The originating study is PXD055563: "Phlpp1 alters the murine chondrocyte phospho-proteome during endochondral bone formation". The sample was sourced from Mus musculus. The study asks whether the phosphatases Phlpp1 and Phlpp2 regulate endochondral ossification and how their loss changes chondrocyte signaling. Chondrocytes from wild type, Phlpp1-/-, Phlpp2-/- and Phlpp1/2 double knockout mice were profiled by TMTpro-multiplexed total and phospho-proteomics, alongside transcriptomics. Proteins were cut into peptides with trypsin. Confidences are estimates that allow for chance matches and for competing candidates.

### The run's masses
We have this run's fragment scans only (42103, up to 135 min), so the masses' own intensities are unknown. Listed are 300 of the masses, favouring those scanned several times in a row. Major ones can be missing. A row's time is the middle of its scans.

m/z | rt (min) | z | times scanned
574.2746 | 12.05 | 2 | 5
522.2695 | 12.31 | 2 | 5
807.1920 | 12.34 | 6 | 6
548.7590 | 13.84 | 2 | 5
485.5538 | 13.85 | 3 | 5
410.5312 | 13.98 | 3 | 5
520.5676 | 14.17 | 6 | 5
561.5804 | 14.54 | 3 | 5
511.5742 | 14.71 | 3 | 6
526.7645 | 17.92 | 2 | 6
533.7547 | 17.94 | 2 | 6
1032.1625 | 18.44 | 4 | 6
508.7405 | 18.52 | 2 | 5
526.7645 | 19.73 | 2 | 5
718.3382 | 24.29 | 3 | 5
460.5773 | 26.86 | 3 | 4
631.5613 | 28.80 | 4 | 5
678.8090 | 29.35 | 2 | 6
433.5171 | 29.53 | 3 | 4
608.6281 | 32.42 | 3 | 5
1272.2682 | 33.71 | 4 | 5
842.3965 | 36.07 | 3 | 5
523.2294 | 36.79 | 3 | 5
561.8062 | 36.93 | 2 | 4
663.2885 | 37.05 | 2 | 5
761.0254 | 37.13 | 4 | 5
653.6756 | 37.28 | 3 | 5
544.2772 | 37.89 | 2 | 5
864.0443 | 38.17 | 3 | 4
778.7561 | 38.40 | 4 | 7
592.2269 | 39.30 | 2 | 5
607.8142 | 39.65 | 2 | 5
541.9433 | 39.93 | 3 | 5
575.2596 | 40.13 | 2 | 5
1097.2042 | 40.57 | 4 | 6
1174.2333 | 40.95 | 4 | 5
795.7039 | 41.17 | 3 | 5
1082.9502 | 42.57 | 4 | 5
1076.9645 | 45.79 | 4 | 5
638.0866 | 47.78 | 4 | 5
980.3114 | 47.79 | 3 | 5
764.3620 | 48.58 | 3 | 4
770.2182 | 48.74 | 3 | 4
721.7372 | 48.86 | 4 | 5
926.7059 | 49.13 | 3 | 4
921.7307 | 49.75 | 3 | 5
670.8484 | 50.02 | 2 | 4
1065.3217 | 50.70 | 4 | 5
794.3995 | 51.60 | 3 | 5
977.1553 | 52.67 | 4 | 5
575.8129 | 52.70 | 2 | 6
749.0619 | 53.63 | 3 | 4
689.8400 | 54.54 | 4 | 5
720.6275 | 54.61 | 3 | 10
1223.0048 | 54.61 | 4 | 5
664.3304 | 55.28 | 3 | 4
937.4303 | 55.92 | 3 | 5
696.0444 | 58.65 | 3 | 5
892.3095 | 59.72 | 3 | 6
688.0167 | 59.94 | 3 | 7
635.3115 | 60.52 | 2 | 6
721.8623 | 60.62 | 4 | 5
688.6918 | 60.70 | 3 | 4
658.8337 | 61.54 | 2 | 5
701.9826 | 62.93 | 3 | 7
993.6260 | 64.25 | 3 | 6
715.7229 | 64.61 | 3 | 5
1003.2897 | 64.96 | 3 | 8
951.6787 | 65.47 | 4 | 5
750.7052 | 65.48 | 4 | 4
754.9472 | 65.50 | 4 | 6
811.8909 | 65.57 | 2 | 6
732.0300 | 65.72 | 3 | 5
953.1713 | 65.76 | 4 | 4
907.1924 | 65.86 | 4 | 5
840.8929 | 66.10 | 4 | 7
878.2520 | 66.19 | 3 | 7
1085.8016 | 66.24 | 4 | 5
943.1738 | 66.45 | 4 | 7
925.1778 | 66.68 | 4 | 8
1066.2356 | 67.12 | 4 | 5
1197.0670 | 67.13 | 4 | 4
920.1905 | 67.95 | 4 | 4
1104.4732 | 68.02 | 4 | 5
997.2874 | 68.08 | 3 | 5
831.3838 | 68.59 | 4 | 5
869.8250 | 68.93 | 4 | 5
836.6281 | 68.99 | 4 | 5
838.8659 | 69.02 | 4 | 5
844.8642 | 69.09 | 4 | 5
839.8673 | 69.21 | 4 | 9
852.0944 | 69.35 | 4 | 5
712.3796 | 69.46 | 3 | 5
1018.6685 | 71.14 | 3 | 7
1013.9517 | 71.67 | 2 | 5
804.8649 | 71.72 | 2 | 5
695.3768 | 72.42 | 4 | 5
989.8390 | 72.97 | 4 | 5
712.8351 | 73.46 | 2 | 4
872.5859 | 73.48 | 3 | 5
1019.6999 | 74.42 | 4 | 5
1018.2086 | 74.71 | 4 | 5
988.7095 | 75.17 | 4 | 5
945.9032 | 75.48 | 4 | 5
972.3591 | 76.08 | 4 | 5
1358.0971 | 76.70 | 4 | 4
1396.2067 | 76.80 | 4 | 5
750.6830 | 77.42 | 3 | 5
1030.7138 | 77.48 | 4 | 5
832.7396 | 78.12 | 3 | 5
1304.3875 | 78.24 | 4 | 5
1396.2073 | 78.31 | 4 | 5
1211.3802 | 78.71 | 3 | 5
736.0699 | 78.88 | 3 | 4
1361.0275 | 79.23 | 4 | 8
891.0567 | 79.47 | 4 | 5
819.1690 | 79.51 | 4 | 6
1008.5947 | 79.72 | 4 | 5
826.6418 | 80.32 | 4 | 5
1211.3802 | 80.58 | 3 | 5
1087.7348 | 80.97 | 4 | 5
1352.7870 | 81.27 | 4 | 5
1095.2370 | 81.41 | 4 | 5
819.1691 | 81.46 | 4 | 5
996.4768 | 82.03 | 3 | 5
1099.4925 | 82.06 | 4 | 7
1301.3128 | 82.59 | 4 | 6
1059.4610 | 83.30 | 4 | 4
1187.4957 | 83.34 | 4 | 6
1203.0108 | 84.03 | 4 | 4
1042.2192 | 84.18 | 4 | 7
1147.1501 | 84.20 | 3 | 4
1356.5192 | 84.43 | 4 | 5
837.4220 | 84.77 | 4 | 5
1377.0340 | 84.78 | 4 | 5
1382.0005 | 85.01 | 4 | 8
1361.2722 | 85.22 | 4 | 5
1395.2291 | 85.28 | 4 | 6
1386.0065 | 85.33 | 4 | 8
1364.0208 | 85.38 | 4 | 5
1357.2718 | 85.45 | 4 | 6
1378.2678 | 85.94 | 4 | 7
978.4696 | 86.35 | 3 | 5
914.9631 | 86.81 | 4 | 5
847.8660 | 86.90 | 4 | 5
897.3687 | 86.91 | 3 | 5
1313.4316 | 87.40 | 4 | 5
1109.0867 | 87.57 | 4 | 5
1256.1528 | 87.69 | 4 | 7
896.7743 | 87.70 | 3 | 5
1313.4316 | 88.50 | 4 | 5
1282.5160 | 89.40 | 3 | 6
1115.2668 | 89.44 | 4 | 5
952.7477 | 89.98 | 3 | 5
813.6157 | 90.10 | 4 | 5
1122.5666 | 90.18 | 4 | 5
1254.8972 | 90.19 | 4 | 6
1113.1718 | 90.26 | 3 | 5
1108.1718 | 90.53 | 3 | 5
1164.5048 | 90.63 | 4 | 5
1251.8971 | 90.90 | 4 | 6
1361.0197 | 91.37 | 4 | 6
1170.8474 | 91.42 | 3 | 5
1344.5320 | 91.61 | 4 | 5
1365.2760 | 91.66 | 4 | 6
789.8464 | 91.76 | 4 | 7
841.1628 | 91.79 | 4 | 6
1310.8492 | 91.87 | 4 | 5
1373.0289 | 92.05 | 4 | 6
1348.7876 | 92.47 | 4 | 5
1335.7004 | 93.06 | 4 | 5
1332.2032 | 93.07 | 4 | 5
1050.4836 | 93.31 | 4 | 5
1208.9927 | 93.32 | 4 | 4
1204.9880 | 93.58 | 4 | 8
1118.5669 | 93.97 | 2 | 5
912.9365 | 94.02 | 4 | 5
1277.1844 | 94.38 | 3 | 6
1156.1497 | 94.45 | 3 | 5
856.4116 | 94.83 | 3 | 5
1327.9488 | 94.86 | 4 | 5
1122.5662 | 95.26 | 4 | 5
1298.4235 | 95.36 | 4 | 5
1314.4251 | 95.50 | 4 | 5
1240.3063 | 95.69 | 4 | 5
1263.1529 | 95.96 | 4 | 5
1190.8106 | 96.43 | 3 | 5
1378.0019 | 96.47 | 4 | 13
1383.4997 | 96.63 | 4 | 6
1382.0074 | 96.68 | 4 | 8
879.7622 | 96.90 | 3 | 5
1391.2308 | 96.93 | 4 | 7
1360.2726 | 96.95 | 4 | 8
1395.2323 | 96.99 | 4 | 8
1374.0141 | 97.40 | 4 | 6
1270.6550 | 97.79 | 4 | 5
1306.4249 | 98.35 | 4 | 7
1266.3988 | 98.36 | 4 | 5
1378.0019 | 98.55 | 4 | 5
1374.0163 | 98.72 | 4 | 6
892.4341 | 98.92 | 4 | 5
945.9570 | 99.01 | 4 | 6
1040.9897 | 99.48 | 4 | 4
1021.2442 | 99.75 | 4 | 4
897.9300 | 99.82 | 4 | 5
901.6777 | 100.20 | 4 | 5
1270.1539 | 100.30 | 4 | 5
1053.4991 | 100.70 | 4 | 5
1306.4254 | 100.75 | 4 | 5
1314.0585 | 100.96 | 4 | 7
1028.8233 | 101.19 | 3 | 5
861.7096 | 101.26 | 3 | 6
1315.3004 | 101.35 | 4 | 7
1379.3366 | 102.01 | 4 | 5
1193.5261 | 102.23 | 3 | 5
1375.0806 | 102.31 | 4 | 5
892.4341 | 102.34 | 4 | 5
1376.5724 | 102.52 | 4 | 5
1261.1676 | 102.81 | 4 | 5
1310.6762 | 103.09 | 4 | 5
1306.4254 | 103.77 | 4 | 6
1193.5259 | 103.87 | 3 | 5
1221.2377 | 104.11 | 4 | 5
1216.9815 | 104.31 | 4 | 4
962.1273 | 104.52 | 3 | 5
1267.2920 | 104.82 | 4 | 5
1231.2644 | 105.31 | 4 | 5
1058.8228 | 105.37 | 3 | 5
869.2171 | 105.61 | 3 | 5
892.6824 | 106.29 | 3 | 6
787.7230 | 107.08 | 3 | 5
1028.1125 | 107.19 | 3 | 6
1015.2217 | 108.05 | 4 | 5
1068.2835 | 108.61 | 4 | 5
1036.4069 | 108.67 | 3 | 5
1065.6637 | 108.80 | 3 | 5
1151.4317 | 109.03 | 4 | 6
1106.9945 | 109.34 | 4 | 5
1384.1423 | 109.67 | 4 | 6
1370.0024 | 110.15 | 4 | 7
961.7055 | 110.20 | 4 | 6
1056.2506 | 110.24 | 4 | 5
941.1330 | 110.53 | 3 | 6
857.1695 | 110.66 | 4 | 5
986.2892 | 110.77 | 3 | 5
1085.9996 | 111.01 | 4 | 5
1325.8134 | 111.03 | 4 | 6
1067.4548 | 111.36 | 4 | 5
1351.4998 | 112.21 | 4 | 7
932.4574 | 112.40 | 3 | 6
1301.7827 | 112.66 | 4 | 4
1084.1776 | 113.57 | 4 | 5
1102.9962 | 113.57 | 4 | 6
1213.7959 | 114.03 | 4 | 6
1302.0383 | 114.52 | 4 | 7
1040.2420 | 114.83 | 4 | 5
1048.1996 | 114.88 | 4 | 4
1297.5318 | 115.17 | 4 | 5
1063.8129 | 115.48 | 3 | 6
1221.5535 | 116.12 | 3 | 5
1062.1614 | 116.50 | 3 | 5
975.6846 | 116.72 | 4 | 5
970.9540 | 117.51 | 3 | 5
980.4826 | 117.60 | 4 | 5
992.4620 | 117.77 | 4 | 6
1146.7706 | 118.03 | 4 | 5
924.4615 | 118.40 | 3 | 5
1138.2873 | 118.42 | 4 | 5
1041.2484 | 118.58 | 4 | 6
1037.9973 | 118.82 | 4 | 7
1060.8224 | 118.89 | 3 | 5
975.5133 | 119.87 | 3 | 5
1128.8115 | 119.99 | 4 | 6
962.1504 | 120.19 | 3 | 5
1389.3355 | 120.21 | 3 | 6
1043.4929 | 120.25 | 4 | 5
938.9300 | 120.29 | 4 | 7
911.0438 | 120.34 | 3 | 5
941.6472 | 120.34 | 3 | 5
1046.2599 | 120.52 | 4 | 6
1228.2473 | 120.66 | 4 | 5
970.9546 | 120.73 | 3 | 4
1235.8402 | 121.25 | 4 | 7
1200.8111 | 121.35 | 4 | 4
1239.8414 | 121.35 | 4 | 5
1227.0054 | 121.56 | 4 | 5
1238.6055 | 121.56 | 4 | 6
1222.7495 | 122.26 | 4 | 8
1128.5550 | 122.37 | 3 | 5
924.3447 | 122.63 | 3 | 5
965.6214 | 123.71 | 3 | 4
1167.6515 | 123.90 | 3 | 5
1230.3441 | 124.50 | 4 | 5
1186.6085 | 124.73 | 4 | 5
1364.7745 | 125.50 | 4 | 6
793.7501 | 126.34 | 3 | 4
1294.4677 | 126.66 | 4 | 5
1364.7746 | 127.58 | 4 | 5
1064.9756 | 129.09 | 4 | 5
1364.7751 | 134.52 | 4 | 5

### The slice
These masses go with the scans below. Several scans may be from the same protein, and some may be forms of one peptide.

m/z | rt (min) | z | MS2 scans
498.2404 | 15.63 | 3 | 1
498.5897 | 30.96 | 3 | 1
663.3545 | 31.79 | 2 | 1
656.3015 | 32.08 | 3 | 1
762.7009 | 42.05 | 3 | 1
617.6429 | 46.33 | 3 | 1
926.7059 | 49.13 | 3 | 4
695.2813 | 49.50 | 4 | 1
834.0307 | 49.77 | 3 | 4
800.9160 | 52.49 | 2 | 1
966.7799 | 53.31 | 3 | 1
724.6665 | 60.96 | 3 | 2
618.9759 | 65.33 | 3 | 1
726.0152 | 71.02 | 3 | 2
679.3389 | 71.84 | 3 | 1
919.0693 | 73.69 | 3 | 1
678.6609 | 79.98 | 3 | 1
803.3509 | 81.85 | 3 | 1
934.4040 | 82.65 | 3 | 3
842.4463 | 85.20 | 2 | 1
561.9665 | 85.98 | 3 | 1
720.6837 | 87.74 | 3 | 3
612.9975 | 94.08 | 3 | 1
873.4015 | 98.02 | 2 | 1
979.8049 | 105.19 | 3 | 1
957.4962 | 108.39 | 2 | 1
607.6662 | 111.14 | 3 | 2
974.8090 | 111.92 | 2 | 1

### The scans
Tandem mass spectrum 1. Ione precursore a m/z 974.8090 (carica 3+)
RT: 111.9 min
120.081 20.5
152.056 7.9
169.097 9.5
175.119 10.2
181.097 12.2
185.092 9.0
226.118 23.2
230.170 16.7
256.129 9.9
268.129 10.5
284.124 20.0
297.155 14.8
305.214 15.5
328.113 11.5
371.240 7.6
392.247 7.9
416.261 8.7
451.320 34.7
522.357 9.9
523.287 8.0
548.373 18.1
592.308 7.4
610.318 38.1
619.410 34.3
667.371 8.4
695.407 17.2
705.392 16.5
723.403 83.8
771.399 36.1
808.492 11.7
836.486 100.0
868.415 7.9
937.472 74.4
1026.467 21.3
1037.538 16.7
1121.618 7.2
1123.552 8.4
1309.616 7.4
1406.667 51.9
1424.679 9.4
Assignments: 175.12 is y1 | 416.26 is y4 | 771.40 is y7 | 392.25 is b1 | 523.29 is b2 | 610.32 is b3 | 723.40 is b4 | 836.49 is b5 | 1121.62 is b8 | 937.47 is y9-H3PO4 | 1123.55 is y10-H3PO4 | 1309.62 is y12-H3PO4 | 1406.67 is y13-H3PO4 | 592.31 is b3-H2O | 705.39 is b4-H2O | 695.41 is a4 | 808.49 is a5 | 169.10 is int AP | 185.09 is int SP | 226.12 is int PQ | 284.12 is int PGE | 297.16 is int PQA | 305.21 is cleaved tag
Top candidate: [TMTpro]-SMSLIPTSPQAPGEWPS[Phospho]PEELGAR with an M+1 precursor (confidence 0.99)
From: Protein Smaug homolog 2 (Samd4b, Q80XS6)

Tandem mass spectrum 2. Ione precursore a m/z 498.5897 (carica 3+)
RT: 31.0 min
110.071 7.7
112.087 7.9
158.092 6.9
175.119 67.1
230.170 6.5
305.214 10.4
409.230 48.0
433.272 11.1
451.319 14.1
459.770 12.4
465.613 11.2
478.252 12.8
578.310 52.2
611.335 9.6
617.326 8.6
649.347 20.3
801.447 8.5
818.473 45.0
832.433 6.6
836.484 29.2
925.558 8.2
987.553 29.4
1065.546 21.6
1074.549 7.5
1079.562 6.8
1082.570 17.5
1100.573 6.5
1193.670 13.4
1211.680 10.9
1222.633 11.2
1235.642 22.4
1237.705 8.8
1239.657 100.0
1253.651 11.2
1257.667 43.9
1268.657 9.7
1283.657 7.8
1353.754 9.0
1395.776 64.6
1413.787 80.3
Assignments: 175.12 is y1 | 409.23 is y3 | 578.31 is b3 | 649.35 is b4 | 459.77 is b6(2+) | 158.09 is y1-NH3 | 478.25 is y4-H3PO4 | 818.47 is y7-H3PO4 | 987.55 is b7-H3PO4 | 611.34 is b9-H3PO4(2+) | 110.07 is Imm-H | 112.09 is Imm-R-NH3 | 305.21 is cleaved tag
Top candidate: [TMTpro]-SADALRS[Phospho]PHR (confidence 0.99)
From: DNA repair protein REV1 (Rev1, Q920Q2)

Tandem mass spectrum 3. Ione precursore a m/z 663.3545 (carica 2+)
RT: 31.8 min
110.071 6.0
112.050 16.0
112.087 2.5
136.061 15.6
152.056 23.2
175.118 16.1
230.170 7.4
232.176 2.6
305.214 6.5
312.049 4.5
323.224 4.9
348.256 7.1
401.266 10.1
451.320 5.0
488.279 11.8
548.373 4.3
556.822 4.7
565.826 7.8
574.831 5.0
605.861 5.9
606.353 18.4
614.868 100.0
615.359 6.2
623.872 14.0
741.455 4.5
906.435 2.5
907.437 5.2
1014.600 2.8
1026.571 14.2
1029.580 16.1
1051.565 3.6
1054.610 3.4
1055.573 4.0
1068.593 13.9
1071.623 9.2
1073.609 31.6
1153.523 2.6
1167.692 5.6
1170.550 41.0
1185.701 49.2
Assignments: no assignments
Top candidate: unidentified

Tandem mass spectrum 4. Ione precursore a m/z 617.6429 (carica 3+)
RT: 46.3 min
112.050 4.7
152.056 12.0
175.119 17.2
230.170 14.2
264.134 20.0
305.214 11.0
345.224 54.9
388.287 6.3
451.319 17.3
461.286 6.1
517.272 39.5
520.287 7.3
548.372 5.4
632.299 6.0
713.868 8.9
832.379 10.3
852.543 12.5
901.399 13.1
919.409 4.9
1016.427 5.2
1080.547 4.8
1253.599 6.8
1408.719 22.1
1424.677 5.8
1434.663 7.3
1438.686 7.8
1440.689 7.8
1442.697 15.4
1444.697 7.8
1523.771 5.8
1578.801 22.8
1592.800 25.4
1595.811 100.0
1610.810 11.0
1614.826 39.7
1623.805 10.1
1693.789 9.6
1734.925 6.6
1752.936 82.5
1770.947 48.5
Assignments: 175.12 is y1 | 345.22 is y3 | 517.27 is y5 | 632.30 is y6 | 832.38 is y8 | 852.54 is b2 | 901.40 is y9-H3PO4 | 1016.43 is y10-H3PO4 | 461.29 is b3-H3PO4(2+) | 1408.72 is b8-H3PO4 | 305.21 is cleaved tag
Top candidate: [TMTpro]-K[TMTpro]DS[Phospho]AEDGDLGR (confidence 0.99)
From: Ubiquitin carboxyl-terminal hydrolase 36 (Usp36, B1AQJ2)

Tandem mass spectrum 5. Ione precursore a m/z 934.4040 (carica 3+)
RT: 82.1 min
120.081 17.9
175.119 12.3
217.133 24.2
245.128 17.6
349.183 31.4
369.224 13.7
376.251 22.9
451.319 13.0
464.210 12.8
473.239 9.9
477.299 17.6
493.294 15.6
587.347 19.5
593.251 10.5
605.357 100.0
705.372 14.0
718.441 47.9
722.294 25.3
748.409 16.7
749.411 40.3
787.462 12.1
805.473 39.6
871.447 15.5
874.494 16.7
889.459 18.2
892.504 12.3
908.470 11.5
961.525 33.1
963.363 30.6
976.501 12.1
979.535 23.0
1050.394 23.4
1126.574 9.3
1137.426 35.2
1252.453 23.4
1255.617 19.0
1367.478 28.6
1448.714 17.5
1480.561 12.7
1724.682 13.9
Assignments: 175.12 is y1 | 349.18 is y3 | 464.21 is y4 | 593.25 is y5 | 722.29 is y6 | 376.25 is b1 | 477.30 is b2 | 605.36 is b3 | 718.44 is b4 | 805.47 is b5 | 892.50 is b6 | 979.54 is b7 | 963.36 is y9-H3PO4 | 1050.39 is y10-H3PO4 | 1137.43 is y11-H3PO4 | 1252.45 is y12-H3PO4 | 1367.48 is y13-H3PO4 | 1480.56 is y14-H3PO4 | 1724.68 is y16-H3PO4 | 587.35 is b3-H2O | 787.46 is b5-H2O | 874.49 is b6-H2O | 961.53 is b7-H2O | 217.13 is int PF-CO | 245.13 is int PF | 473.24 is int PFLD | 120.08 is Imm-F
Top candidate: [TMTpro]-ATQISSSPFLDDSSGS[Phospho]DEEDSSR (confidence 0.90); [TMTpro]-ATQISSSPFLDDSS[Phospho]GSDEEDSSR (confidence 0.05)
Positional isomers that this scan does not fully resolve.
From: Pleckstrin homology domain-containing family H member 2 (Plekhh2, Q8C115)

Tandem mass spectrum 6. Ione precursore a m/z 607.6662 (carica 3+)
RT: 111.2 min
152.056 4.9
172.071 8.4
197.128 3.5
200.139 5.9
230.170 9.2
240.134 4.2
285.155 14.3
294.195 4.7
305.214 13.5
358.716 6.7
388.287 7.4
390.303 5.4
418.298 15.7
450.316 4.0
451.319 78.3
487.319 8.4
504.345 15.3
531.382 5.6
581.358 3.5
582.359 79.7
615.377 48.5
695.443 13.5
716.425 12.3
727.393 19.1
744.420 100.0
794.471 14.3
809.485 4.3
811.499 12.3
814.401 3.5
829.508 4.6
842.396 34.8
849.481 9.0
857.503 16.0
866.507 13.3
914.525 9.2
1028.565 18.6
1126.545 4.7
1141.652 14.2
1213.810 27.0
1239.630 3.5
Assignments: 451.32 is y1 | 582.36 is y2 | 695.44 is y3 | 809.49 is y4 | 866.51 is y5 | 418.30 is b1 | 842.40 is b4 | 1126.55 is b7 | 1239.63 is b8 | 849.48 is y5-NH3 | 487.32 is b2-H3PO4 | 615.38 is b3-H3PO4 | 744.42 is b4-H3PO4 | 857.50 is b5-H3PO4 | 914.53 is b6-H3PO4 | 1028.57 is b7-H3PO4 | 1141.65 is b8-H3PO4 | 390.30 is a1 | 814.40 is a4 | 172.07 is int GN | 285.16 is int IGN | 305.21 is cleaved tag
Top candidate: [TMTpro]-IS[Phospho]QEIGNLMK[TMTpro] (confidence 0.99)
From: Prolyl 3-hydroxylase 1 (P3h1, Q3V1T4)

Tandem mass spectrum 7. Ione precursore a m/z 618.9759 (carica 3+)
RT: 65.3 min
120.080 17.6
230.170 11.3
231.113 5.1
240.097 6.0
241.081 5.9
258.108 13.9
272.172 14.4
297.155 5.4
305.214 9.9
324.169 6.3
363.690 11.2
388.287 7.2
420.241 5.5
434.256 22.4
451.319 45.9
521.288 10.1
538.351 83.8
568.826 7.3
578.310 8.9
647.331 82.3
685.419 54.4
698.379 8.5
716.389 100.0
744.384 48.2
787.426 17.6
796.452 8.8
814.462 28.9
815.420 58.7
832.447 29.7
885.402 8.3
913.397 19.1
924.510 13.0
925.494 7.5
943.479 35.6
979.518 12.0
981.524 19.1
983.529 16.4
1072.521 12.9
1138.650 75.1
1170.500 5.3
Assignments: 451.32 is y1 | 538.35 is y2 | 685.42 is y3 | 814.46 is y4 | 434.26 is b1 | 521.29 is b2 | 578.31 is b3 | 913.40 is b6 | 1170.50 is b8 | 796.45 is y4-H2O | 924.51 is y5-H2O | 925.49 is y5-NH3 | 647.33 is b4-H3PO4 | 744.38 is b5-H3PO4 | 815.42 is b6-H3PO4 | 943.48 is b7-H3PO4 | 1072.52 is b8-H3PO4 | 885.40 is a6 | 240.10 is int QE-H2O | 258.11 is int QE | 297.16 is int PAQ | 120.08 is Imm-F | 305.21 is cleaved tag
Top candidate: [TMTpro]-ESGS[Phospho]PAQEFSK[TMTpro] (confidence 0.99)
From: Protein PRRC2B (Prrc2b, Q7TPM1)

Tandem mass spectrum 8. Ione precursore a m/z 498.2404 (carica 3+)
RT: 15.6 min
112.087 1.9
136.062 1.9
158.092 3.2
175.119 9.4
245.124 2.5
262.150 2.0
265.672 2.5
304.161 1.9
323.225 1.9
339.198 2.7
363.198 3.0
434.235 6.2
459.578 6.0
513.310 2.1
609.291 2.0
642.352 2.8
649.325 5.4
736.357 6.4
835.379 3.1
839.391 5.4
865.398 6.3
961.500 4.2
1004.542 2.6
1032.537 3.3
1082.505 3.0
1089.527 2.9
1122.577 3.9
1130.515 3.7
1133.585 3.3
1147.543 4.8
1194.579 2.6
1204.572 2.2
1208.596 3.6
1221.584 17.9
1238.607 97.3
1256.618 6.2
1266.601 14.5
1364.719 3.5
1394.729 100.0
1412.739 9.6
Assignments: 175.12 is y1 | 262.15 is y2 | 363.20 is y3 | 434.24 is y4 | 649.33 is y6 | 736.36 is y7 | 865.40 is y8 | 1130.52 is b7 | 158.09 is y1-NH3 | 245.12 is y2-NH3 | 265.67 is b2-H3PO4(2+) | 961.50 is b6-H3PO4 | 1032.54 is b7-H3PO4 | 1133.59 is b8-H3PO4 | 112.09 is Imm-R-NH3
Top candidate: [TMTpro]-S[Phospho]RESSQATSR (confidence 0.99)
From: Vacuolar protein sorting-associated protein 45 (Vps45, P97390)

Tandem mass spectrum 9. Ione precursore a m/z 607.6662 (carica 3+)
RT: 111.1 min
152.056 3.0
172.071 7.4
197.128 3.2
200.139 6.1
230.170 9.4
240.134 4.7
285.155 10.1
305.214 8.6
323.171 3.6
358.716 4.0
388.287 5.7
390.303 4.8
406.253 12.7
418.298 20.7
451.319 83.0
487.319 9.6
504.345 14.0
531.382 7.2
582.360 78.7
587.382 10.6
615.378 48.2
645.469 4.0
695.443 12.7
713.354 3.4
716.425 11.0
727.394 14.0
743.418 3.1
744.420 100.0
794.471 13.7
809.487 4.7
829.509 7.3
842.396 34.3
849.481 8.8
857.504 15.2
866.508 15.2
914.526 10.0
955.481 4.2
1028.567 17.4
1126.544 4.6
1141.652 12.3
The same precursor as scan 6 and at about the same time. The peaks in common include scan 6's b1, b4, b7, y1, y2, y3, y4 and y5.
Assignments: 451.32 is y1 | 582.36 is y2 | 695.44 is y3 | 809.49 is y4 | 866.51 is y5 | 418.30 is b1 | 713.35 is b3 | 842.40 is b4 | 955.48 is b5 | 1126.54 is b7 | 849.48 is y5-NH3 | 487.32 is b2-H3PO4 | 615.38 is b3-H3PO4 | 744.42 is b4-H3PO4 | 857.50 is b5-H3PO4 | 914.53 is b6-H3PO4 | 1028.57 is b7-H3PO4 | 1141.65 is b8-H3PO4 | 390.30 is a1 | 172.07 is int GN | 285.16 is int IGN | 305.21 is cleaved tag
Top candidate: [TMTpro]-IS[Phospho]QEIGNLMK[TMTpro] (confidence 0.99)
From: Prolyl 3-hydroxylase 1 (P3h1, Q3V1T4)

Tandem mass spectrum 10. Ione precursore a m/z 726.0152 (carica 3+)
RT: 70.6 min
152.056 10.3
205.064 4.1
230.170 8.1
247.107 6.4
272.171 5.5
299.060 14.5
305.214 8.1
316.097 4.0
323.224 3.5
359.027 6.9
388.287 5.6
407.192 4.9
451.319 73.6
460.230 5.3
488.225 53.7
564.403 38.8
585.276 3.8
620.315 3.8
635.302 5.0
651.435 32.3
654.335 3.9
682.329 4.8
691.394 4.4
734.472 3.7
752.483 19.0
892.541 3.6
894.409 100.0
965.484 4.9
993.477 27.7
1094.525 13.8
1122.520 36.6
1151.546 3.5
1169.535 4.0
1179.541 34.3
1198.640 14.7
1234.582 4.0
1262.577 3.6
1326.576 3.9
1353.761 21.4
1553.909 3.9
Assignments: 451.32 is y1 | 564.40 is y2 | 651.44 is y3 | 752.48 is y4 | 734.47 is y4-H2O | 892.54 is y6-CH4SO | 488.23 is b4-H3PO4 | 585.28 is b5-H3PO4 | 682.33 is b6-H3PO4 | 894.41 is b8-H3PO4 | 993.48 is b9-H3PO4 | 1122.52 is b10-H3PO4 | 1179.54 is b11-H3PO4 | 1326.58 is b12-H3PO4 | 205.06 is int GM[Oxidation] | 407.19 is int PPPD | 635.30 is int PPPDVE | 305.21 is cleaved tag
Top candidate: [Acetyl]-S[Phospho]YGRPPPDVEGM[Oxidation]TSLK[TMTpro] (confidence 0.99)
From: Serine/arginine-rich splicing factor 2 (Srsf2, Q62093)

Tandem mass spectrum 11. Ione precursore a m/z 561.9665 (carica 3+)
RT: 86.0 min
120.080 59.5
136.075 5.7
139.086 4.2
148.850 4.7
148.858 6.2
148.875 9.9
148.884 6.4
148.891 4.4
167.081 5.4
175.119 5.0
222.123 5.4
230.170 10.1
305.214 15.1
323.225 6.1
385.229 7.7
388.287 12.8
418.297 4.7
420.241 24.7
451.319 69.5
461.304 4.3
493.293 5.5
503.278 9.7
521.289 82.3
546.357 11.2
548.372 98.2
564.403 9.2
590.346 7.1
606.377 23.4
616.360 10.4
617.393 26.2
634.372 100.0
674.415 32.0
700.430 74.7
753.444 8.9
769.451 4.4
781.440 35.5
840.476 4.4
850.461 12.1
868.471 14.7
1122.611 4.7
Assignments: 451.32 is y1 | 548.37 is y2 | 420.24 is b1 | 521.29 is b2 | 634.37 is b3 | 781.44 is b4 | 868.47 is b5 | 617.39 is y3-H3PO4 | 503.28 is b2-H2O | 616.36 is b3-H2O | 850.46 is b5-H2O | 493.29 is a2 | 606.38 is a3 | 753.44 is a4 | 840.48 is a5 | 120.08 is Imm-F | 305.21 is cleaved tag
Top candidate: [TMTpro]-DTIFSTS[Phospho]PK[TMTpro] (confidence 0.98)
From: Ubiquitin carboxyl-terminal hydrolase 36 (Usp36, B1AQJ2)

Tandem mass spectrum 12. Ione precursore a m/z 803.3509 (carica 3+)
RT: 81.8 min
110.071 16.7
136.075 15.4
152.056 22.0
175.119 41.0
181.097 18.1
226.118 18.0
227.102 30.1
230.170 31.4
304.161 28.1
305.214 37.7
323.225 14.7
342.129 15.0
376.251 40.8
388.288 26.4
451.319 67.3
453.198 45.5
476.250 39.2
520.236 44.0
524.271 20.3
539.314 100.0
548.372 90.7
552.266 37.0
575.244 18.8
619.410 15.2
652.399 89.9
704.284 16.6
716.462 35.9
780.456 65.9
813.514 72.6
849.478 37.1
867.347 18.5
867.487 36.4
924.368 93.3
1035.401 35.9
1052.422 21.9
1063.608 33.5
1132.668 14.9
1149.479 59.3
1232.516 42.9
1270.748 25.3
Assignments: 175.12 is y1 | 304.16 is y2 | 520.24 is y4 | 376.25 is b1 | 539.31 is b2 | 652.40 is b3 | 780.46 is b4 | 867.49 is b5 | 704.28 is y6-H3PO4 | 867.35 is y7-H3PO4 | 924.37 is y8-H3PO4 | 1052.42 is y9-H3PO4 | 1149.48 is y10-H3PO4 | 575.24 is y10-H3PO4(2+) | 849.48 is b5-H2O | 1063.61 is b7-H3PO4 | 226.12 is int PQ | 136.08 is Imm-Y | 305.21 is cleaved tag
Top candidate: [TMTpro]-AYLQSIT[Phospho]PQGYS[Phospho]DSEER (confidence 0.95)
From: Zinc finger E-box-binding homeobox 2 (Zeb2, Q9R0G7)

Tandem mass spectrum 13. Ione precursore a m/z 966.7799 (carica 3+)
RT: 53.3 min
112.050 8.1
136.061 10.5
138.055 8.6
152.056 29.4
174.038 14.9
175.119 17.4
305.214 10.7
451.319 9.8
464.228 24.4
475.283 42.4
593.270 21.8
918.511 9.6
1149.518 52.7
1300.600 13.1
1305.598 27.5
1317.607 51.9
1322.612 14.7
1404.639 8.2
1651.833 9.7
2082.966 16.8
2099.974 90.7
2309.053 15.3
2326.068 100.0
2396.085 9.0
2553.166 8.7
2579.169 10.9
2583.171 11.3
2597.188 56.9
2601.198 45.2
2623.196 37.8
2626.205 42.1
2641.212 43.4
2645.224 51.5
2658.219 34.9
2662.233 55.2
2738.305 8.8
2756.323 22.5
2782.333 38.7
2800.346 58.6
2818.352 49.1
Assignments: 175.12 is y1 | 464.23 is y4 | 593.27 is y5 | 1149.52 is y11 | 1317.61 is y13 | 1404.64 is y14 | 2099.97 is y20 | 2326.07 is y22 | 2309.05 is y22-NH3 | 475.28 is b2-H3PO4 | 1651.83 is b13-H3PO4 | 305.21 is cleaved tag
Top candidate: [TMTpro]-TS[Phospho]PEPQRENASPAPGTTAEEAMSR (confidence 0.80); [TMTpro]-T[Phospho]SPEPQRENASPAPGTTAEEAMSR (confidence 0.05)
Positional isomers that this scan does not fully resolve.
From: Large proline-rich protein BAG6 (Bag6, Q9Z1R2)

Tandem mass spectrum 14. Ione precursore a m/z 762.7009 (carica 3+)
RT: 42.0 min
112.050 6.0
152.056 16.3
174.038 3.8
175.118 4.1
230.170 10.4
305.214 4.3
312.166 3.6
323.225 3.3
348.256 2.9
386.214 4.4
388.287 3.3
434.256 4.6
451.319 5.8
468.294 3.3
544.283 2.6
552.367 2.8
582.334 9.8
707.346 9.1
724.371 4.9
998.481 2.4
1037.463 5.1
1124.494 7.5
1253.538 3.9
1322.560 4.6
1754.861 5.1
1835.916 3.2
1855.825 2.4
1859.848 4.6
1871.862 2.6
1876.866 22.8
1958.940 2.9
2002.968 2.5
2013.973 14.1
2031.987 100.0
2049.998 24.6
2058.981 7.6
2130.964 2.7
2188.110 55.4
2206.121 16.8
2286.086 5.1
Assignments: 175.12 is y1 | 386.21 is y4 | 544.28 is y6 | 707.35 is y7 | 1037.46 is y11 | 1124.49 is y12 | 1253.54 is y13 | 434.26 is b1 | 312.17 is y3-NH3 | 1322.56 is y14-H3PO4 | 1754.86 is y15-H3PO4 | 468.29 is b3-H3PO4(2+) | 2286.09 is precursor | 305.21 is cleaved tag
Top candidate: [TMTpro]-EK[TMTpro]S[Phospho]ESGGSEYGTGPGR (confidence 0.99)
From: Chromodomain helicase DNA binding protein 3 (Chd3, B1AR17)

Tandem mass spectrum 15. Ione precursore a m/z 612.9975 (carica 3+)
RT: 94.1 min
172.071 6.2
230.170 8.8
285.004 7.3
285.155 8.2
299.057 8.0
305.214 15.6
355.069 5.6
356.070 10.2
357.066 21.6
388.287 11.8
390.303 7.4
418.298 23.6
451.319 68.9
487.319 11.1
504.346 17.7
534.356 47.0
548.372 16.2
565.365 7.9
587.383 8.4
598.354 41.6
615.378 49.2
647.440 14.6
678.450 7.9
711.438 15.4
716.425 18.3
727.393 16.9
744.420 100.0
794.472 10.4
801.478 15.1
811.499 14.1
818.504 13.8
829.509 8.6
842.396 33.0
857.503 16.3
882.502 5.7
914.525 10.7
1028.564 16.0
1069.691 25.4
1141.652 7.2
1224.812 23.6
Compared with scan 6, the neutral mass is about 15.99 Da heavier. Recurring here: that scan's b1, b4 and y1. Shifted by that mass: scan 6's y2 to 598.35, y3 to 711.44, y5 to 882.50.
Assignments: 451.32 is y1 | 598.35 is y2 | 711.44 is y3 | 882.50 is y5 | 418.30 is b1 | 842.40 is b4 | 534.36 is y2-CH4SO | 647.44 is y3-CH4SO | 818.50 is y5-CH4SO | 487.32 is b2-H3PO4 | 615.38 is b3-H3PO4 | 744.42 is b4-H3PO4 | 857.50 is b5-H3PO4 | 914.53 is b6-H3PO4 | 1028.56 is b7-H3PO4 | 1141.65 is b8-H3PO4 | 390.30 is a1 | 172.07 is int GN | 285.16 is int IGN | 305.21 is cleaved tag
Top candidate: [TMTpro]-IS[Phospho]QEIGNLM[Oxidation]K[TMTpro] (confidence 0.99)
From: Prolyl 3-hydroxylase 1 (P3h1, Q3V1T4)

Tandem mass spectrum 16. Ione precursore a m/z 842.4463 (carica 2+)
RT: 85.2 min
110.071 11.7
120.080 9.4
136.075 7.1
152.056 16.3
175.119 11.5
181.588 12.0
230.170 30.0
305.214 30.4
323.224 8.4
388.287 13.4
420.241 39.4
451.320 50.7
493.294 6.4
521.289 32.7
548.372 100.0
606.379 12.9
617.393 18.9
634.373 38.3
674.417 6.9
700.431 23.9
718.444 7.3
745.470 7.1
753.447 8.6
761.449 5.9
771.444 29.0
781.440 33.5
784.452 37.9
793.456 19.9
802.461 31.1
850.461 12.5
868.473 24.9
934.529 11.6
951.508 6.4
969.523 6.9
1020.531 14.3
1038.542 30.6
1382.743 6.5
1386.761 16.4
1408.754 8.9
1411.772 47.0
Same neutral mass as scan 11, in a different charge state. The peaks in common include that scan's b1, b2, b3, b4, b5, y1 and y2.
Assignments: 451.32 is y1 | 548.37 is y2 | 420.24 is b1 | 521.29 is b2 | 634.37 is b3 | 781.44 is b4 | 868.47 is b5 | 969.52 is b6 | 617.39 is y3-H3PO4 | 718.44 is y4-H3PO4 | 850.46 is b5-H2O | 951.51 is b6-H2O | 1038.54 is b7-H3PO4 | 493.29 is a2 | 606.38 is a3 | 753.45 is a4 | 793.46 is precursor-H3PO4(2+) | 120.08 is Imm-F | 305.21 is cleaved tag
Top candidate: [TMTpro]-DTIFSTS[Phospho]PK[TMTpro] (confidence 0.99)
From: Ubiquitin carboxyl-terminal hydrolase 36 (Usp36, B1AQJ2)

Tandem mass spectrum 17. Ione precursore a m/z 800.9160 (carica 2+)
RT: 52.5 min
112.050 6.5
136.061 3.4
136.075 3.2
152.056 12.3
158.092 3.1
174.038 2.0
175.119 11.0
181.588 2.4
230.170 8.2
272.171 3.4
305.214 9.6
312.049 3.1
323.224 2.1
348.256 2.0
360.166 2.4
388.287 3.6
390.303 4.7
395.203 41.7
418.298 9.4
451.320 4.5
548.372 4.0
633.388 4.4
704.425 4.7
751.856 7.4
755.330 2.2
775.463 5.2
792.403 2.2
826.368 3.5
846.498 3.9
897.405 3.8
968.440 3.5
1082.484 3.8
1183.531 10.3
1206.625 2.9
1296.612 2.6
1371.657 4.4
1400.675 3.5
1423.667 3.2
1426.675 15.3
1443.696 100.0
Assignments: 175.12 is y1 | 395.20 is y3 | 755.33 is y7 | 826.37 is y8 | 897.41 is y9 | 968.44 is y10 | 1082.48 is y11 | 1183.53 is y12 | 418.30 is b1 | 633.39 is b3 | 704.43 is b4 | 775.46 is b5 | 846.50 is b6 | 1206.63 is b10 | 158.09 is y1-NH3 | 390.30 is a1 | 792.40 is precursor-NH3(2+) | 136.08 is Imm-Y | 305.21 is cleaved tag
Top candidate: [TMTpro]-LTNAAATSGDGYR (confidence 0.99)
From: Prolyl 3-hydroxylase 1 (P3h1, Q3V1T4)

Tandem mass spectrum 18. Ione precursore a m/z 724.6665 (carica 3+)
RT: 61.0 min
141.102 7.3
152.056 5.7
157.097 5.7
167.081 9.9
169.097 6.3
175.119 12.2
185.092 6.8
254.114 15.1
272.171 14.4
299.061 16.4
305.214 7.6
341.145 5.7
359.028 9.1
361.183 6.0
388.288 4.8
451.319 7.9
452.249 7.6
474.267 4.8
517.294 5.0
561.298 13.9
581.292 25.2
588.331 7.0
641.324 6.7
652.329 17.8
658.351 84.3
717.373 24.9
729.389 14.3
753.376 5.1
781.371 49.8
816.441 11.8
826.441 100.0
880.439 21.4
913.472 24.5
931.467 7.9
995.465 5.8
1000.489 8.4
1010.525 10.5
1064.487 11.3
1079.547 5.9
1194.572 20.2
Assignments: 175.12 is y1 | 361.18 is y3 | 474.27 is y4 | 561.30 is y5 | 658.35 is y6 | 729.39 is y7 | 826.44 is y8 | 913.47 is y9 | 1010.53 is y10 | 452.25 is b1 | 581.29 is b2 | 652.33 is b3 | 781.37 is b4 | 880.44 is b5 | 995.47 is b6 | 641.32 is y6-NH3 | 1079.55 is y11-H3PO4 | 1194.57 is y12-H3PO4 | 517.29 is b2-CH4SO | 588.33 is b3-CH4SO | 717.37 is b4-CH4SO | 816.44 is b5-CH4SO | 931.47 is b6-CH4SO | 1064.49 is b7-H3PO4 | 753.38 is a4 | 141.10 is int PA-CO | 157.10 is int PS-CO | 167.08 is int PS-H2O | 169.10 is int PA | 185.09 is int PS | 305.21 is cleaved tag
Top candidate: [TMTpro]-M[Oxidation]EAEVDS[Phospho]PSPAPSLGER (confidence 0.99)
From: Chromodomain helicase DNA binding protein 3 (Chd3, B1AR17)

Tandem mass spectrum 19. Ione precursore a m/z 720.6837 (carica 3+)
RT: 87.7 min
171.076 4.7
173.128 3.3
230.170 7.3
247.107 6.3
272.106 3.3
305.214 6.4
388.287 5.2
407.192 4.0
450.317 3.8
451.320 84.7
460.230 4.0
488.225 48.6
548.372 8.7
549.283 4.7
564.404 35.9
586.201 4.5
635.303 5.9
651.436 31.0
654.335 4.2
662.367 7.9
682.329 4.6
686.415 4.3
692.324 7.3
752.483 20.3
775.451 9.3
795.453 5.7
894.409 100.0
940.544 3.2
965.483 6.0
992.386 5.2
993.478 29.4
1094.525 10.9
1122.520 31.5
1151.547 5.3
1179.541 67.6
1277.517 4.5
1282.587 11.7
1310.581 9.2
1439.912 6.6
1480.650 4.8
Relative to scan 10, the neutral mass is about 15.99 Da lighter. The peaks in common include that scan's y1, y2, y3 and y4.
Assignments: 451.32 is y1 | 564.40 is y2 | 651.44 is y3 | 752.48 is y4 | 940.54 is y6 | 586.20 is b4 | 992.39 is b8 | 1277.52 is b11 | 488.23 is b4-H3PO4 | 682.33 is b6-H3PO4 | 894.41 is b8-H3PO4 | 993.48 is b9-H3PO4 | 1122.52 is b10-H3PO4 | 1179.54 is b11-H3PO4 | 1310.58 is b12-H3PO4 | 407.19 is int PPPD | 635.30 is int PPPDVE | 305.21 is cleaved tag
Top candidate: [Acetyl]-S[Phospho]YGRPPPDVEGMTSLK[TMTpro] (confidence 0.99)
From: Serine/arginine-rich splicing factor 2 (Srsf2, Q62093)

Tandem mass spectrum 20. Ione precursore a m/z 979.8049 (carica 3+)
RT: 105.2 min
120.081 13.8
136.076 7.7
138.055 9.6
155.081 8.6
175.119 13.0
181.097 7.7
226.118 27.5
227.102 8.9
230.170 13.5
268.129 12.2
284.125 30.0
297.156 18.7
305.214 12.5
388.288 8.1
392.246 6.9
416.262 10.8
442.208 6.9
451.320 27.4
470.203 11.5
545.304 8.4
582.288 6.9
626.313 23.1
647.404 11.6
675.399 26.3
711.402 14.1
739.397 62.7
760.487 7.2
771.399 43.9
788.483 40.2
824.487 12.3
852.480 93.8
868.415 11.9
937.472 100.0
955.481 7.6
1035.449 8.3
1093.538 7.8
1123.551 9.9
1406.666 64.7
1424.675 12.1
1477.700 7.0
Assignments: 175.12 is y1 | 416.26 is y4 | 545.30 is y5 | 771.40 is y7 | 1035.45 is y9 | 392.25 is b1 | 626.31 is b3 | 739.40 is b4 | 852.48 is b5 | 937.47 is y9-H3PO4 | 1123.55 is y10-H3PO4 | 1406.67 is y13-H3PO4 | 1477.70 is y14-H3PO4 | 675.40 is b4-CH4SO | 788.48 is b5-CH4SO | 711.40 is a4 | 824.49 is a5 | 155.08 is int PG | 226.12 is int PQ | 227.10 is int PE | 284.13 is int PGE | 297.16 is int PQA | 470.20 is int PGEW | 582.29 is int PTSPQA | 305.21 is cleaved tag
Top candidate: [TMTpro]-SM[Oxidation]SLIPTSPQAPGEWPS[Phospho]PEELGAR (confidence 0.99)
From: Protein Smaug homolog 2 (Samd4b, Q80XS6)

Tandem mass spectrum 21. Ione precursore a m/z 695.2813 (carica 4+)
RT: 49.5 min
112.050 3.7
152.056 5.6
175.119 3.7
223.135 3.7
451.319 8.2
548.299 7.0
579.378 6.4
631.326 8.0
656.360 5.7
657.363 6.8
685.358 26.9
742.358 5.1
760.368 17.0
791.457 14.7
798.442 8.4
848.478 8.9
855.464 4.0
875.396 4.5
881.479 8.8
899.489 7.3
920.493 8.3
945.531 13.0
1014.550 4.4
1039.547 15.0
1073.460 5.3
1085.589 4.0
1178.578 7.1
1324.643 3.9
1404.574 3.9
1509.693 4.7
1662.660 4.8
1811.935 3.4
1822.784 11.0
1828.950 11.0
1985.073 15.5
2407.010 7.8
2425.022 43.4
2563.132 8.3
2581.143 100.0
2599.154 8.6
Assignments: 175.12 is y1 | 223.14 is y4(2+) | 631.33 is y6 | 760.37 is y7 | 875.40 is y8 | 920.49 is b5 | 1178.58 is b7 | 742.36 is y7-H2O | 1073.46 is y10-H3PO4 | 1509.69 is b10-H3PO4
Top candidate: [TMTpro]-RIAC[Carbamidomethyl]DEEFS[Phospho]DS[Phospho]EDEGEGGRR (confidence 0.90)
From: Histone deacetylase 2 (Hdac2, P70288)

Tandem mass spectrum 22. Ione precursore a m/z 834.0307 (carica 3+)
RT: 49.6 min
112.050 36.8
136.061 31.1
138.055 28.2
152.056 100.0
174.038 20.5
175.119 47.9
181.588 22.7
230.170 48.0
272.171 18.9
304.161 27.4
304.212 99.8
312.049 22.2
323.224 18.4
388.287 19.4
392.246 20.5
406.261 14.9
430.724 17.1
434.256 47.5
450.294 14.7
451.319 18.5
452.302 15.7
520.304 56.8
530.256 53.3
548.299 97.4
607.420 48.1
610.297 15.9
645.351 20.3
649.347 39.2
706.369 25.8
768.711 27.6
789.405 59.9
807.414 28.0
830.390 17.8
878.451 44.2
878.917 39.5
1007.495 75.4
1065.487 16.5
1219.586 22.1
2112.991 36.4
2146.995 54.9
Assignments: 175.12 is y1 | 607.42 is y2 | 304.21 is y2(2+) | 434.26 is b1 | 548.30 is b2 | 645.35 is b3 | 406.26 is a1 | 520.30 is a2
Top candidate: [TMTpro]-ENPPVEDS[Phospho]S[Phospho]DEDDK[TMTpro]R (confidence 0.90)
From: Dolichyl-diphosphooligosaccharide--protein glycosyltransferase subunit STT3B (Stt3b, Q3TDQ1)

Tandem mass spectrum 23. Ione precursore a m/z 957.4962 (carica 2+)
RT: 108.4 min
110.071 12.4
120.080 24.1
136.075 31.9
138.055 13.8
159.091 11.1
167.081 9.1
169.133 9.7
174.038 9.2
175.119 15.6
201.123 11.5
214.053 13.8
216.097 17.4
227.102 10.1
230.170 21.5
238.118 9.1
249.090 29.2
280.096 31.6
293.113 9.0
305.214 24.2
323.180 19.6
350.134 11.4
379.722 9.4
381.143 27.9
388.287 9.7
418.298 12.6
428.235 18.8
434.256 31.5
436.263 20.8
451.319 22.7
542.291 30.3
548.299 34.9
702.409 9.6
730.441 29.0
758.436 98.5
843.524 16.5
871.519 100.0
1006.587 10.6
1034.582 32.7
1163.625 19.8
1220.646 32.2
Assignments: 280.10 is y2 | 381.14 is y3 | 434.26 is b1 | 548.30 is b3 | 758.44 is b5 | 871.52 is b6 | 1034.58 is b7 | 1163.63 is b8 | 1220.65 is b9 | 216.10 is y2-CH4SO | 730.44 is a5 | 843.52 is a6 | 1006.59 is a7 | 201.12 is int IS | 249.09 is int TM[Oxidation] | 293.11 is int YE | 350.13 is int YEG | 136.08 is Imm-Y | 305.21 is cleaved tag
Top candidate: [TMTpro]-EGGPLLYEGISLTM[Oxidation]N (confidence 0.99)
From: Prolyl 3-hydroxylase 1 (P3h1, Q3V1T4)

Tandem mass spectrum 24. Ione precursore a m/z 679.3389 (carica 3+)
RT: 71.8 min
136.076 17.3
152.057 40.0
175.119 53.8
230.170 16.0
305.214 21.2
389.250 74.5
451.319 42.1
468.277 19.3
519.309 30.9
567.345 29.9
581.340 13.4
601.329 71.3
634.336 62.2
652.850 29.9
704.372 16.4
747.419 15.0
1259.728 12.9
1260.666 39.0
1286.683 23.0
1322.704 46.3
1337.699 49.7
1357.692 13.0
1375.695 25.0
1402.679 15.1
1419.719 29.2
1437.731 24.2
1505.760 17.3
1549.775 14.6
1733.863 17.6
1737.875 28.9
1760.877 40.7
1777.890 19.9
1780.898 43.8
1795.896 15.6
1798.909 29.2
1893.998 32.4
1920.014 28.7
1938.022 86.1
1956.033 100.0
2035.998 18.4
Assignments: 175.12 is y1 | 389.25 is y3 | 601.33 is y5 | 1402.68 is y11 | 519.31 is b2 | 634.34 is b3 | 747.42 is b4 | 652.85 is y11-H3PO4(2+) | 1419.72 is y12-H3PO4 | 1337.70 is b9-H3PO4 | 1549.78 is b11-H3PO4 | 2036.00 is precursor | 136.08 is Imm-Y | 305.21 is cleaved tag
Top candidate: [TMTpro]-VDN[Deamidated]LT[Phospho]YRTSPDTLR (confidence 0.40)
From: Serine/arginine-rich splicing factor 2 (Srsf2, Q62093), if the peptide is right

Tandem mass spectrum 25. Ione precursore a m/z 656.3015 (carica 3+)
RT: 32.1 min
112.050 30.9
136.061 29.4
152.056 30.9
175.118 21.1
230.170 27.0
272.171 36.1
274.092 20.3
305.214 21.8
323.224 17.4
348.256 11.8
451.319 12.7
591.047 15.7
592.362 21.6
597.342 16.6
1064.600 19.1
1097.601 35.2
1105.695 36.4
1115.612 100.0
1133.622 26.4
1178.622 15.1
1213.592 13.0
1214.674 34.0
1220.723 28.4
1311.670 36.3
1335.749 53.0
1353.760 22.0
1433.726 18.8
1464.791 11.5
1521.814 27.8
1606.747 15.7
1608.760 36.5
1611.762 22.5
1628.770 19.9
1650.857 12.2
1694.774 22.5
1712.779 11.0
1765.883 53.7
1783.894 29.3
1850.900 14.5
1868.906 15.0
Assignments: no assignments
Top candidate: no peptide assigned

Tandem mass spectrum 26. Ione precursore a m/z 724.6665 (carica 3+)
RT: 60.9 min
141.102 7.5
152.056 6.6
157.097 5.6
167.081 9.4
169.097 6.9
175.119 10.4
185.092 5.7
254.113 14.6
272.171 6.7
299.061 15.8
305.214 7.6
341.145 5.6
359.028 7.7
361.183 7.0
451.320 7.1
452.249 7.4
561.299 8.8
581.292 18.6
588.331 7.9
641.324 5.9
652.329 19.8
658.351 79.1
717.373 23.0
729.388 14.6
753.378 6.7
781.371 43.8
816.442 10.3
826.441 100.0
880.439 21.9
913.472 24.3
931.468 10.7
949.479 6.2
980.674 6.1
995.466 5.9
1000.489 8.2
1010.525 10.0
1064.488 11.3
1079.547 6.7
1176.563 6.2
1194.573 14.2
Same precursor as scan 18 and at about the same time. Shared peaks include that scan's y1, y3, y5, y6, y7, y8, y9 and y10.
Assignments: 175.12 is y1 | 361.18 is y3 | 561.30 is y5 | 658.35 is y6 | 729.39 is y7 | 826.44 is y8 | 913.47 is y9 | 1010.53 is y10 | 452.25 is b1 | 581.29 is b2 | 652.33 is b3 | 781.37 is b4 | 880.44 is b5 | 995.47 is b6 | 641.32 is y6-NH3 | 1079.55 is y11-H3PO4 | 1194.57 is y12-H3PO4 | 588.33 is b3-CH4SO | 717.37 is b4-CH4SO | 816.44 is b5-CH4SO | 931.47 is b6-CH4SO | 1064.49 is b7-H3PO4 | 753.38 is a4 | 141.10 is int PA-CO | 157.10 is int PS-CO | 167.08 is int PS-H2O | 169.10 is int PA | 185.09 is int PS | 305.21 is cleaved tag
Top candidate: [TMTpro]-M[Oxidation]EAEVDS[Phospho]PSPAPSLGER (confidence 0.99)
From: Chromodomain helicase DNA binding protein 3 (Chd3, B1AR17)

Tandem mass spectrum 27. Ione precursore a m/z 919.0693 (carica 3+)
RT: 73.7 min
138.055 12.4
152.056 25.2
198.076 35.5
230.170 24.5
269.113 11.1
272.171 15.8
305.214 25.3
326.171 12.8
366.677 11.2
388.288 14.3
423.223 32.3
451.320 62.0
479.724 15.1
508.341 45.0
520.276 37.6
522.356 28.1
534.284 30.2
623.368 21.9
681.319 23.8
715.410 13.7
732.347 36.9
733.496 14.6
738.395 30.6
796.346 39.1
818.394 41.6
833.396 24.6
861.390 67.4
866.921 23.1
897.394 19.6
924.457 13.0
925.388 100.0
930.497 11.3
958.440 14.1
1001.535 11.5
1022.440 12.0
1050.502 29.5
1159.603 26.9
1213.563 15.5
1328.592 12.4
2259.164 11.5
Assignments: 451.32 is y1 | 508.34 is y2 | 623.37 is y3 | 738.40 is y4 | 924.46 is y6 | 534.28 is b2 | 681.32 is b3 | 796.35 is b4 | 925.39 is b5 | 1022.44 is b6 | 1050.50 is y8-H3PO4 | 1213.56 is y9-H3PO4 | 1328.59 is y10-H3PO4 | 818.39 is y13-H3PO4(2+) | 866.92 is y14-H3PO4(2+) | 732.35 is b4-CH4SO | 861.39 is b5-CH4SO | 958.44 is b6-CH4SO | 897.39 is a5 | 326.17 is int PLD | 423.22 is int PPLD | 520.28 is int PPPLD | 305.21 is cleaved tag
Top candidate: [TMTpro]-NDM[Oxidation]DEPPPLDYGS[Phospho]GEDDGK[TMTpro] (confidence 0.99)
From: Chromodomain helicase DNA binding protein 3 (Chd3, B1AR17)

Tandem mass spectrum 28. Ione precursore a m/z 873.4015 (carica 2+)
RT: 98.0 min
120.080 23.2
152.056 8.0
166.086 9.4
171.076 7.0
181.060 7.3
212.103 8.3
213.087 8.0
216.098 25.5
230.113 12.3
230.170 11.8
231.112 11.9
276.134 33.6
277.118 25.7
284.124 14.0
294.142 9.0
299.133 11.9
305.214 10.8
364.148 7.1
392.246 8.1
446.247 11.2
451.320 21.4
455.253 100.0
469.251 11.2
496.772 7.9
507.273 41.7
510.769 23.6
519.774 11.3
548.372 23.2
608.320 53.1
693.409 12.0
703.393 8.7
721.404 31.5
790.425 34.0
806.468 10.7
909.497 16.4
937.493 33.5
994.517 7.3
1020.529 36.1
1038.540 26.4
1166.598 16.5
Assignments: 166.09 is y1 | 294.14 is y2 | 392.25 is b1 | 507.27 is b2 | 608.32 is b3 | 721.40 is b4 | 276.13 is y2-H2O | 277.12 is y2-NH3 | 364.15 is y3-NH3 | 703.39 is b4-H2O | 790.43 is b5-H3PO4 | 937.49 is b6-H3PO4 | 1038.54 is b7-H3PO4 | 1166.60 is b8-H3PO4 | 693.41 is a4 | 212.10 is int TQ-H2O | 216.10 is int SQ | 230.11 is int TQ | 120.08 is Imm-F | 305.21 is cleaved tag
Top candidate: [TMTpro]-SDTIS[Phospho]FTQTSQF (confidence 0.98)
From: Excitatory amino acid transporter 3 (Slc1a1, P51906)

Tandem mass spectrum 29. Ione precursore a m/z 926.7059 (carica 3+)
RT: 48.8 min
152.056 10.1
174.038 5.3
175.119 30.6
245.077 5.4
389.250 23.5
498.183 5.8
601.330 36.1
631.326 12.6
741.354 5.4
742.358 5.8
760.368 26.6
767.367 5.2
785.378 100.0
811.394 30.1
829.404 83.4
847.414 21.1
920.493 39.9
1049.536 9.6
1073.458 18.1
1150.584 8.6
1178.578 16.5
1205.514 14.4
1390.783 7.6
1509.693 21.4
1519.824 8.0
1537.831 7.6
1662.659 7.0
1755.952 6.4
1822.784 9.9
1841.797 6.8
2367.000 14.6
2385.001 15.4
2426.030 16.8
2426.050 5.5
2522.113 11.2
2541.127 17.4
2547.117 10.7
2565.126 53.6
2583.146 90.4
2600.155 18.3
Same neutral mass as scan 21, in a different charge state. The peaks in common include scan 21's b5, b7, y1, y6 and y7.
Assignments: 175.12 is y1 | 631.33 is y6 | 760.37 is y7 | 920.49 is b5 | 1049.54 is b6 | 1178.58 is b7 | 742.36 is y7-H2O | 1073.46 is y10-H3PO4 | 1509.69 is b10-H3PO4 | 1150.58 is a7
Top candidate: [TMTpro]-RIAC[Carbamidomethyl]DEEFS[Phospho]DS[Phospho]EDEGEGGRR (confidence 0.90)
From: Histone deacetylase 2 (Hdac2, P70288)

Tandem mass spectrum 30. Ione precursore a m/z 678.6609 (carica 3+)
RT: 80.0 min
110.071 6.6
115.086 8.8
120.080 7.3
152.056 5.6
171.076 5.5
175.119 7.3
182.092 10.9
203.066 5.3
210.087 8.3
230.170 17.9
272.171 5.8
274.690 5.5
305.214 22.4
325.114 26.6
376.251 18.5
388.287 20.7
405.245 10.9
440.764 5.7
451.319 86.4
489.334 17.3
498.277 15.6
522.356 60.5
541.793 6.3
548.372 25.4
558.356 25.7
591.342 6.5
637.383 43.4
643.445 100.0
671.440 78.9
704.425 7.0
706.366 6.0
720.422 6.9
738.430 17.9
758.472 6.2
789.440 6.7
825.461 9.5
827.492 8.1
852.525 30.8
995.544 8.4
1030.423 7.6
Assignments: 451.32 is y1 | 522.36 is y2 | 637.38 is y3 | 738.43 is y4 | 825.46 is y5 | 376.25 is b1 | 489.33 is b2 | 720.42 is y4-H2O | 558.36 is b3-H3PO4 | 671.44 is b4-H3PO4 | 758.47 is b5-H3PO4 | 203.07 is int DS | 305.21 is cleaved tag
Top candidate: [TMTpro]-ALS[Phospho]LSS[Phospho]ADSTDAK[TMTpro] (confidence 0.90)
From: Protein PRRC2B (Prrc2b, Q7TPM1)

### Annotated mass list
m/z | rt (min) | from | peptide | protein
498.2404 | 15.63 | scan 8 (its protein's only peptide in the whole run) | [TMTpro]-S[Phospho]RESSQATSR | Vps45 (rests on one peptide)
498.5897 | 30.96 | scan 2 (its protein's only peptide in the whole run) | [TMTpro]-SADALRS[Phospho]PHR | Rev1 (rests on one peptide)
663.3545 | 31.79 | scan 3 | no label | -
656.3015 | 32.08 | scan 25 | no label | -
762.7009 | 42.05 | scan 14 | [TMTpro]-EK[TMTpro]S[Phospho]ESGGSEYGTGPGR | Chd3
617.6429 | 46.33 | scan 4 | [TMTpro]-K[TMTpro]DS[Phospho]AEDGDLGR | Usp36
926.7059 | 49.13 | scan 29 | [TMTpro]-RIAC[Carbamidomethyl]DEEFS[Phospho]DS[Phospho]EDEGEGGRR | Hdac2
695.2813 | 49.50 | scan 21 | [TMTpro]-RIAC[Carbamidomethyl]DEEFS[Phospho]DS[Phospho]EDEGEGGRR | Hdac2
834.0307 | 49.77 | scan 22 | [TMTpro]-ENPPVEDS[Phospho]S[Phospho]DEDDK[TMTpro]R | Stt3b
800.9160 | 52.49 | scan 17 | [TMTpro]-LTNAAATSGDGYR | P3h1
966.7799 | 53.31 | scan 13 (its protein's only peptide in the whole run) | [TMTpro]-TS[Phospho]PEPQRENASPAPGTTAEEAMSR (site uncertain) | Bag6 (rests on one peptide)
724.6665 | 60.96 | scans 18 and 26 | [TMTpro]-M[Oxidation]EAEVDS[Phospho]PSPAPSLGER | Chd3
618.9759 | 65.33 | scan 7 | [TMTpro]-ESGS[Phospho]PAQEFSK[TMTpro] | Prrc2b
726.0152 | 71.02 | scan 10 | [Acetyl]-S[Phospho]YGRPPPDVEGM[Oxidation]TSLK[TMTpro] | Srsf2
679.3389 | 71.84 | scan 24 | [TMTpro]-VDN[Deamidated]LT[Phospho]YRTSPDTLR (only a guess) | Srsf2, if the peptide is right
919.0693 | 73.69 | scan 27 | [TMTpro]-NDM[Oxidation]DEPPPLDYGS[Phospho]GEDDGK[TMTpro] | Chd3
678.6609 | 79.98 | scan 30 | [TMTpro]-ALS[Phospho]LSS[Phospho]ADSTDAK[TMTpro] | Prrc2b
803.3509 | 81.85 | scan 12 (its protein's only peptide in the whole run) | [TMTpro]-AYLQSIT[Phospho]PQGYS[Phospho]DSEER | Zeb2 (rests on one peptide)
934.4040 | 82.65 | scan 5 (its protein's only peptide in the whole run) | [TMTpro]-ATQISSSPFLDDSSGS[Phospho]DEEDSSR (site uncertain) | Plekhh2 (rests on one peptide)
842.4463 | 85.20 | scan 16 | [TMTpro]-DTIFSTS[Phospho]PK[TMTpro] | Usp36
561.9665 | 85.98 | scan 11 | [TMTpro]-DTIFSTS[Phospho]PK[TMTpro] | Usp36
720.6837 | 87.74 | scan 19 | [Acetyl]-S[Phospho]YGRPPPDVEGMTSLK[TMTpro] | Srsf2
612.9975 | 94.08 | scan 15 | [TMTpro]-IS[Phospho]QEIGNLM[Oxidation]K[TMTpro] | P3h1
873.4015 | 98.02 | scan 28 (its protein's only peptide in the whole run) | [TMTpro]-SDTIS[Phospho]FTQTSQF | Slc1a1 (rests on one peptide)
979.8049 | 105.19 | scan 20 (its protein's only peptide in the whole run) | [TMTpro]-SM[Oxidation]SLIPTSPQAPGEWPS[Phospho]PEELGAR | Samd4b (rests on one peptide)
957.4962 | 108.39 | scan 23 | [TMTpro]-EGGPLLYEGISLTM[Oxidation]N | P3h1
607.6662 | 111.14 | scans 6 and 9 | [TMTpro]-IS[Phospho]QEIGNLMK[TMTpro] | P3h1
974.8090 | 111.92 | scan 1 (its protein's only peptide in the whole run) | [TMTpro]-SMSLIPTSPQAPGEWPS[Phospho]PEELGAR with an M+1 precursor | Samd4b (rests on one peptide)

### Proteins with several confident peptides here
- Scans 4, 11 and 16: 2 peptides of Ubiquitin carboxyl-terminal hydrolase 36 (Usp36, B1AQJ2). These scans cover residues 16-26 and 572-580 of its 1098 residues.
- Scans 6, 9, 15, 17 and 23: 3 peptides of Prolyl 3-hydroxylase 1 (P3h1, Q3V1T4). These scans cover residues 420-429, 451-465 and 492-504 of its 739 residues.
- Scans 7 and 30: 2 peptides of Protein PRRC2B (Prrc2b, Q7TPM1). These scans cover residues 413-425 and 618-628 of its 1486 residues.
- Scans 14, 18, 26 and 27: 3 peptides of Chromodomain helicase DNA binding protein 3 (Chd3, B1AR17). These scans cover residues 138-153, 637-655 and 1645-1661 of its 2055 residues.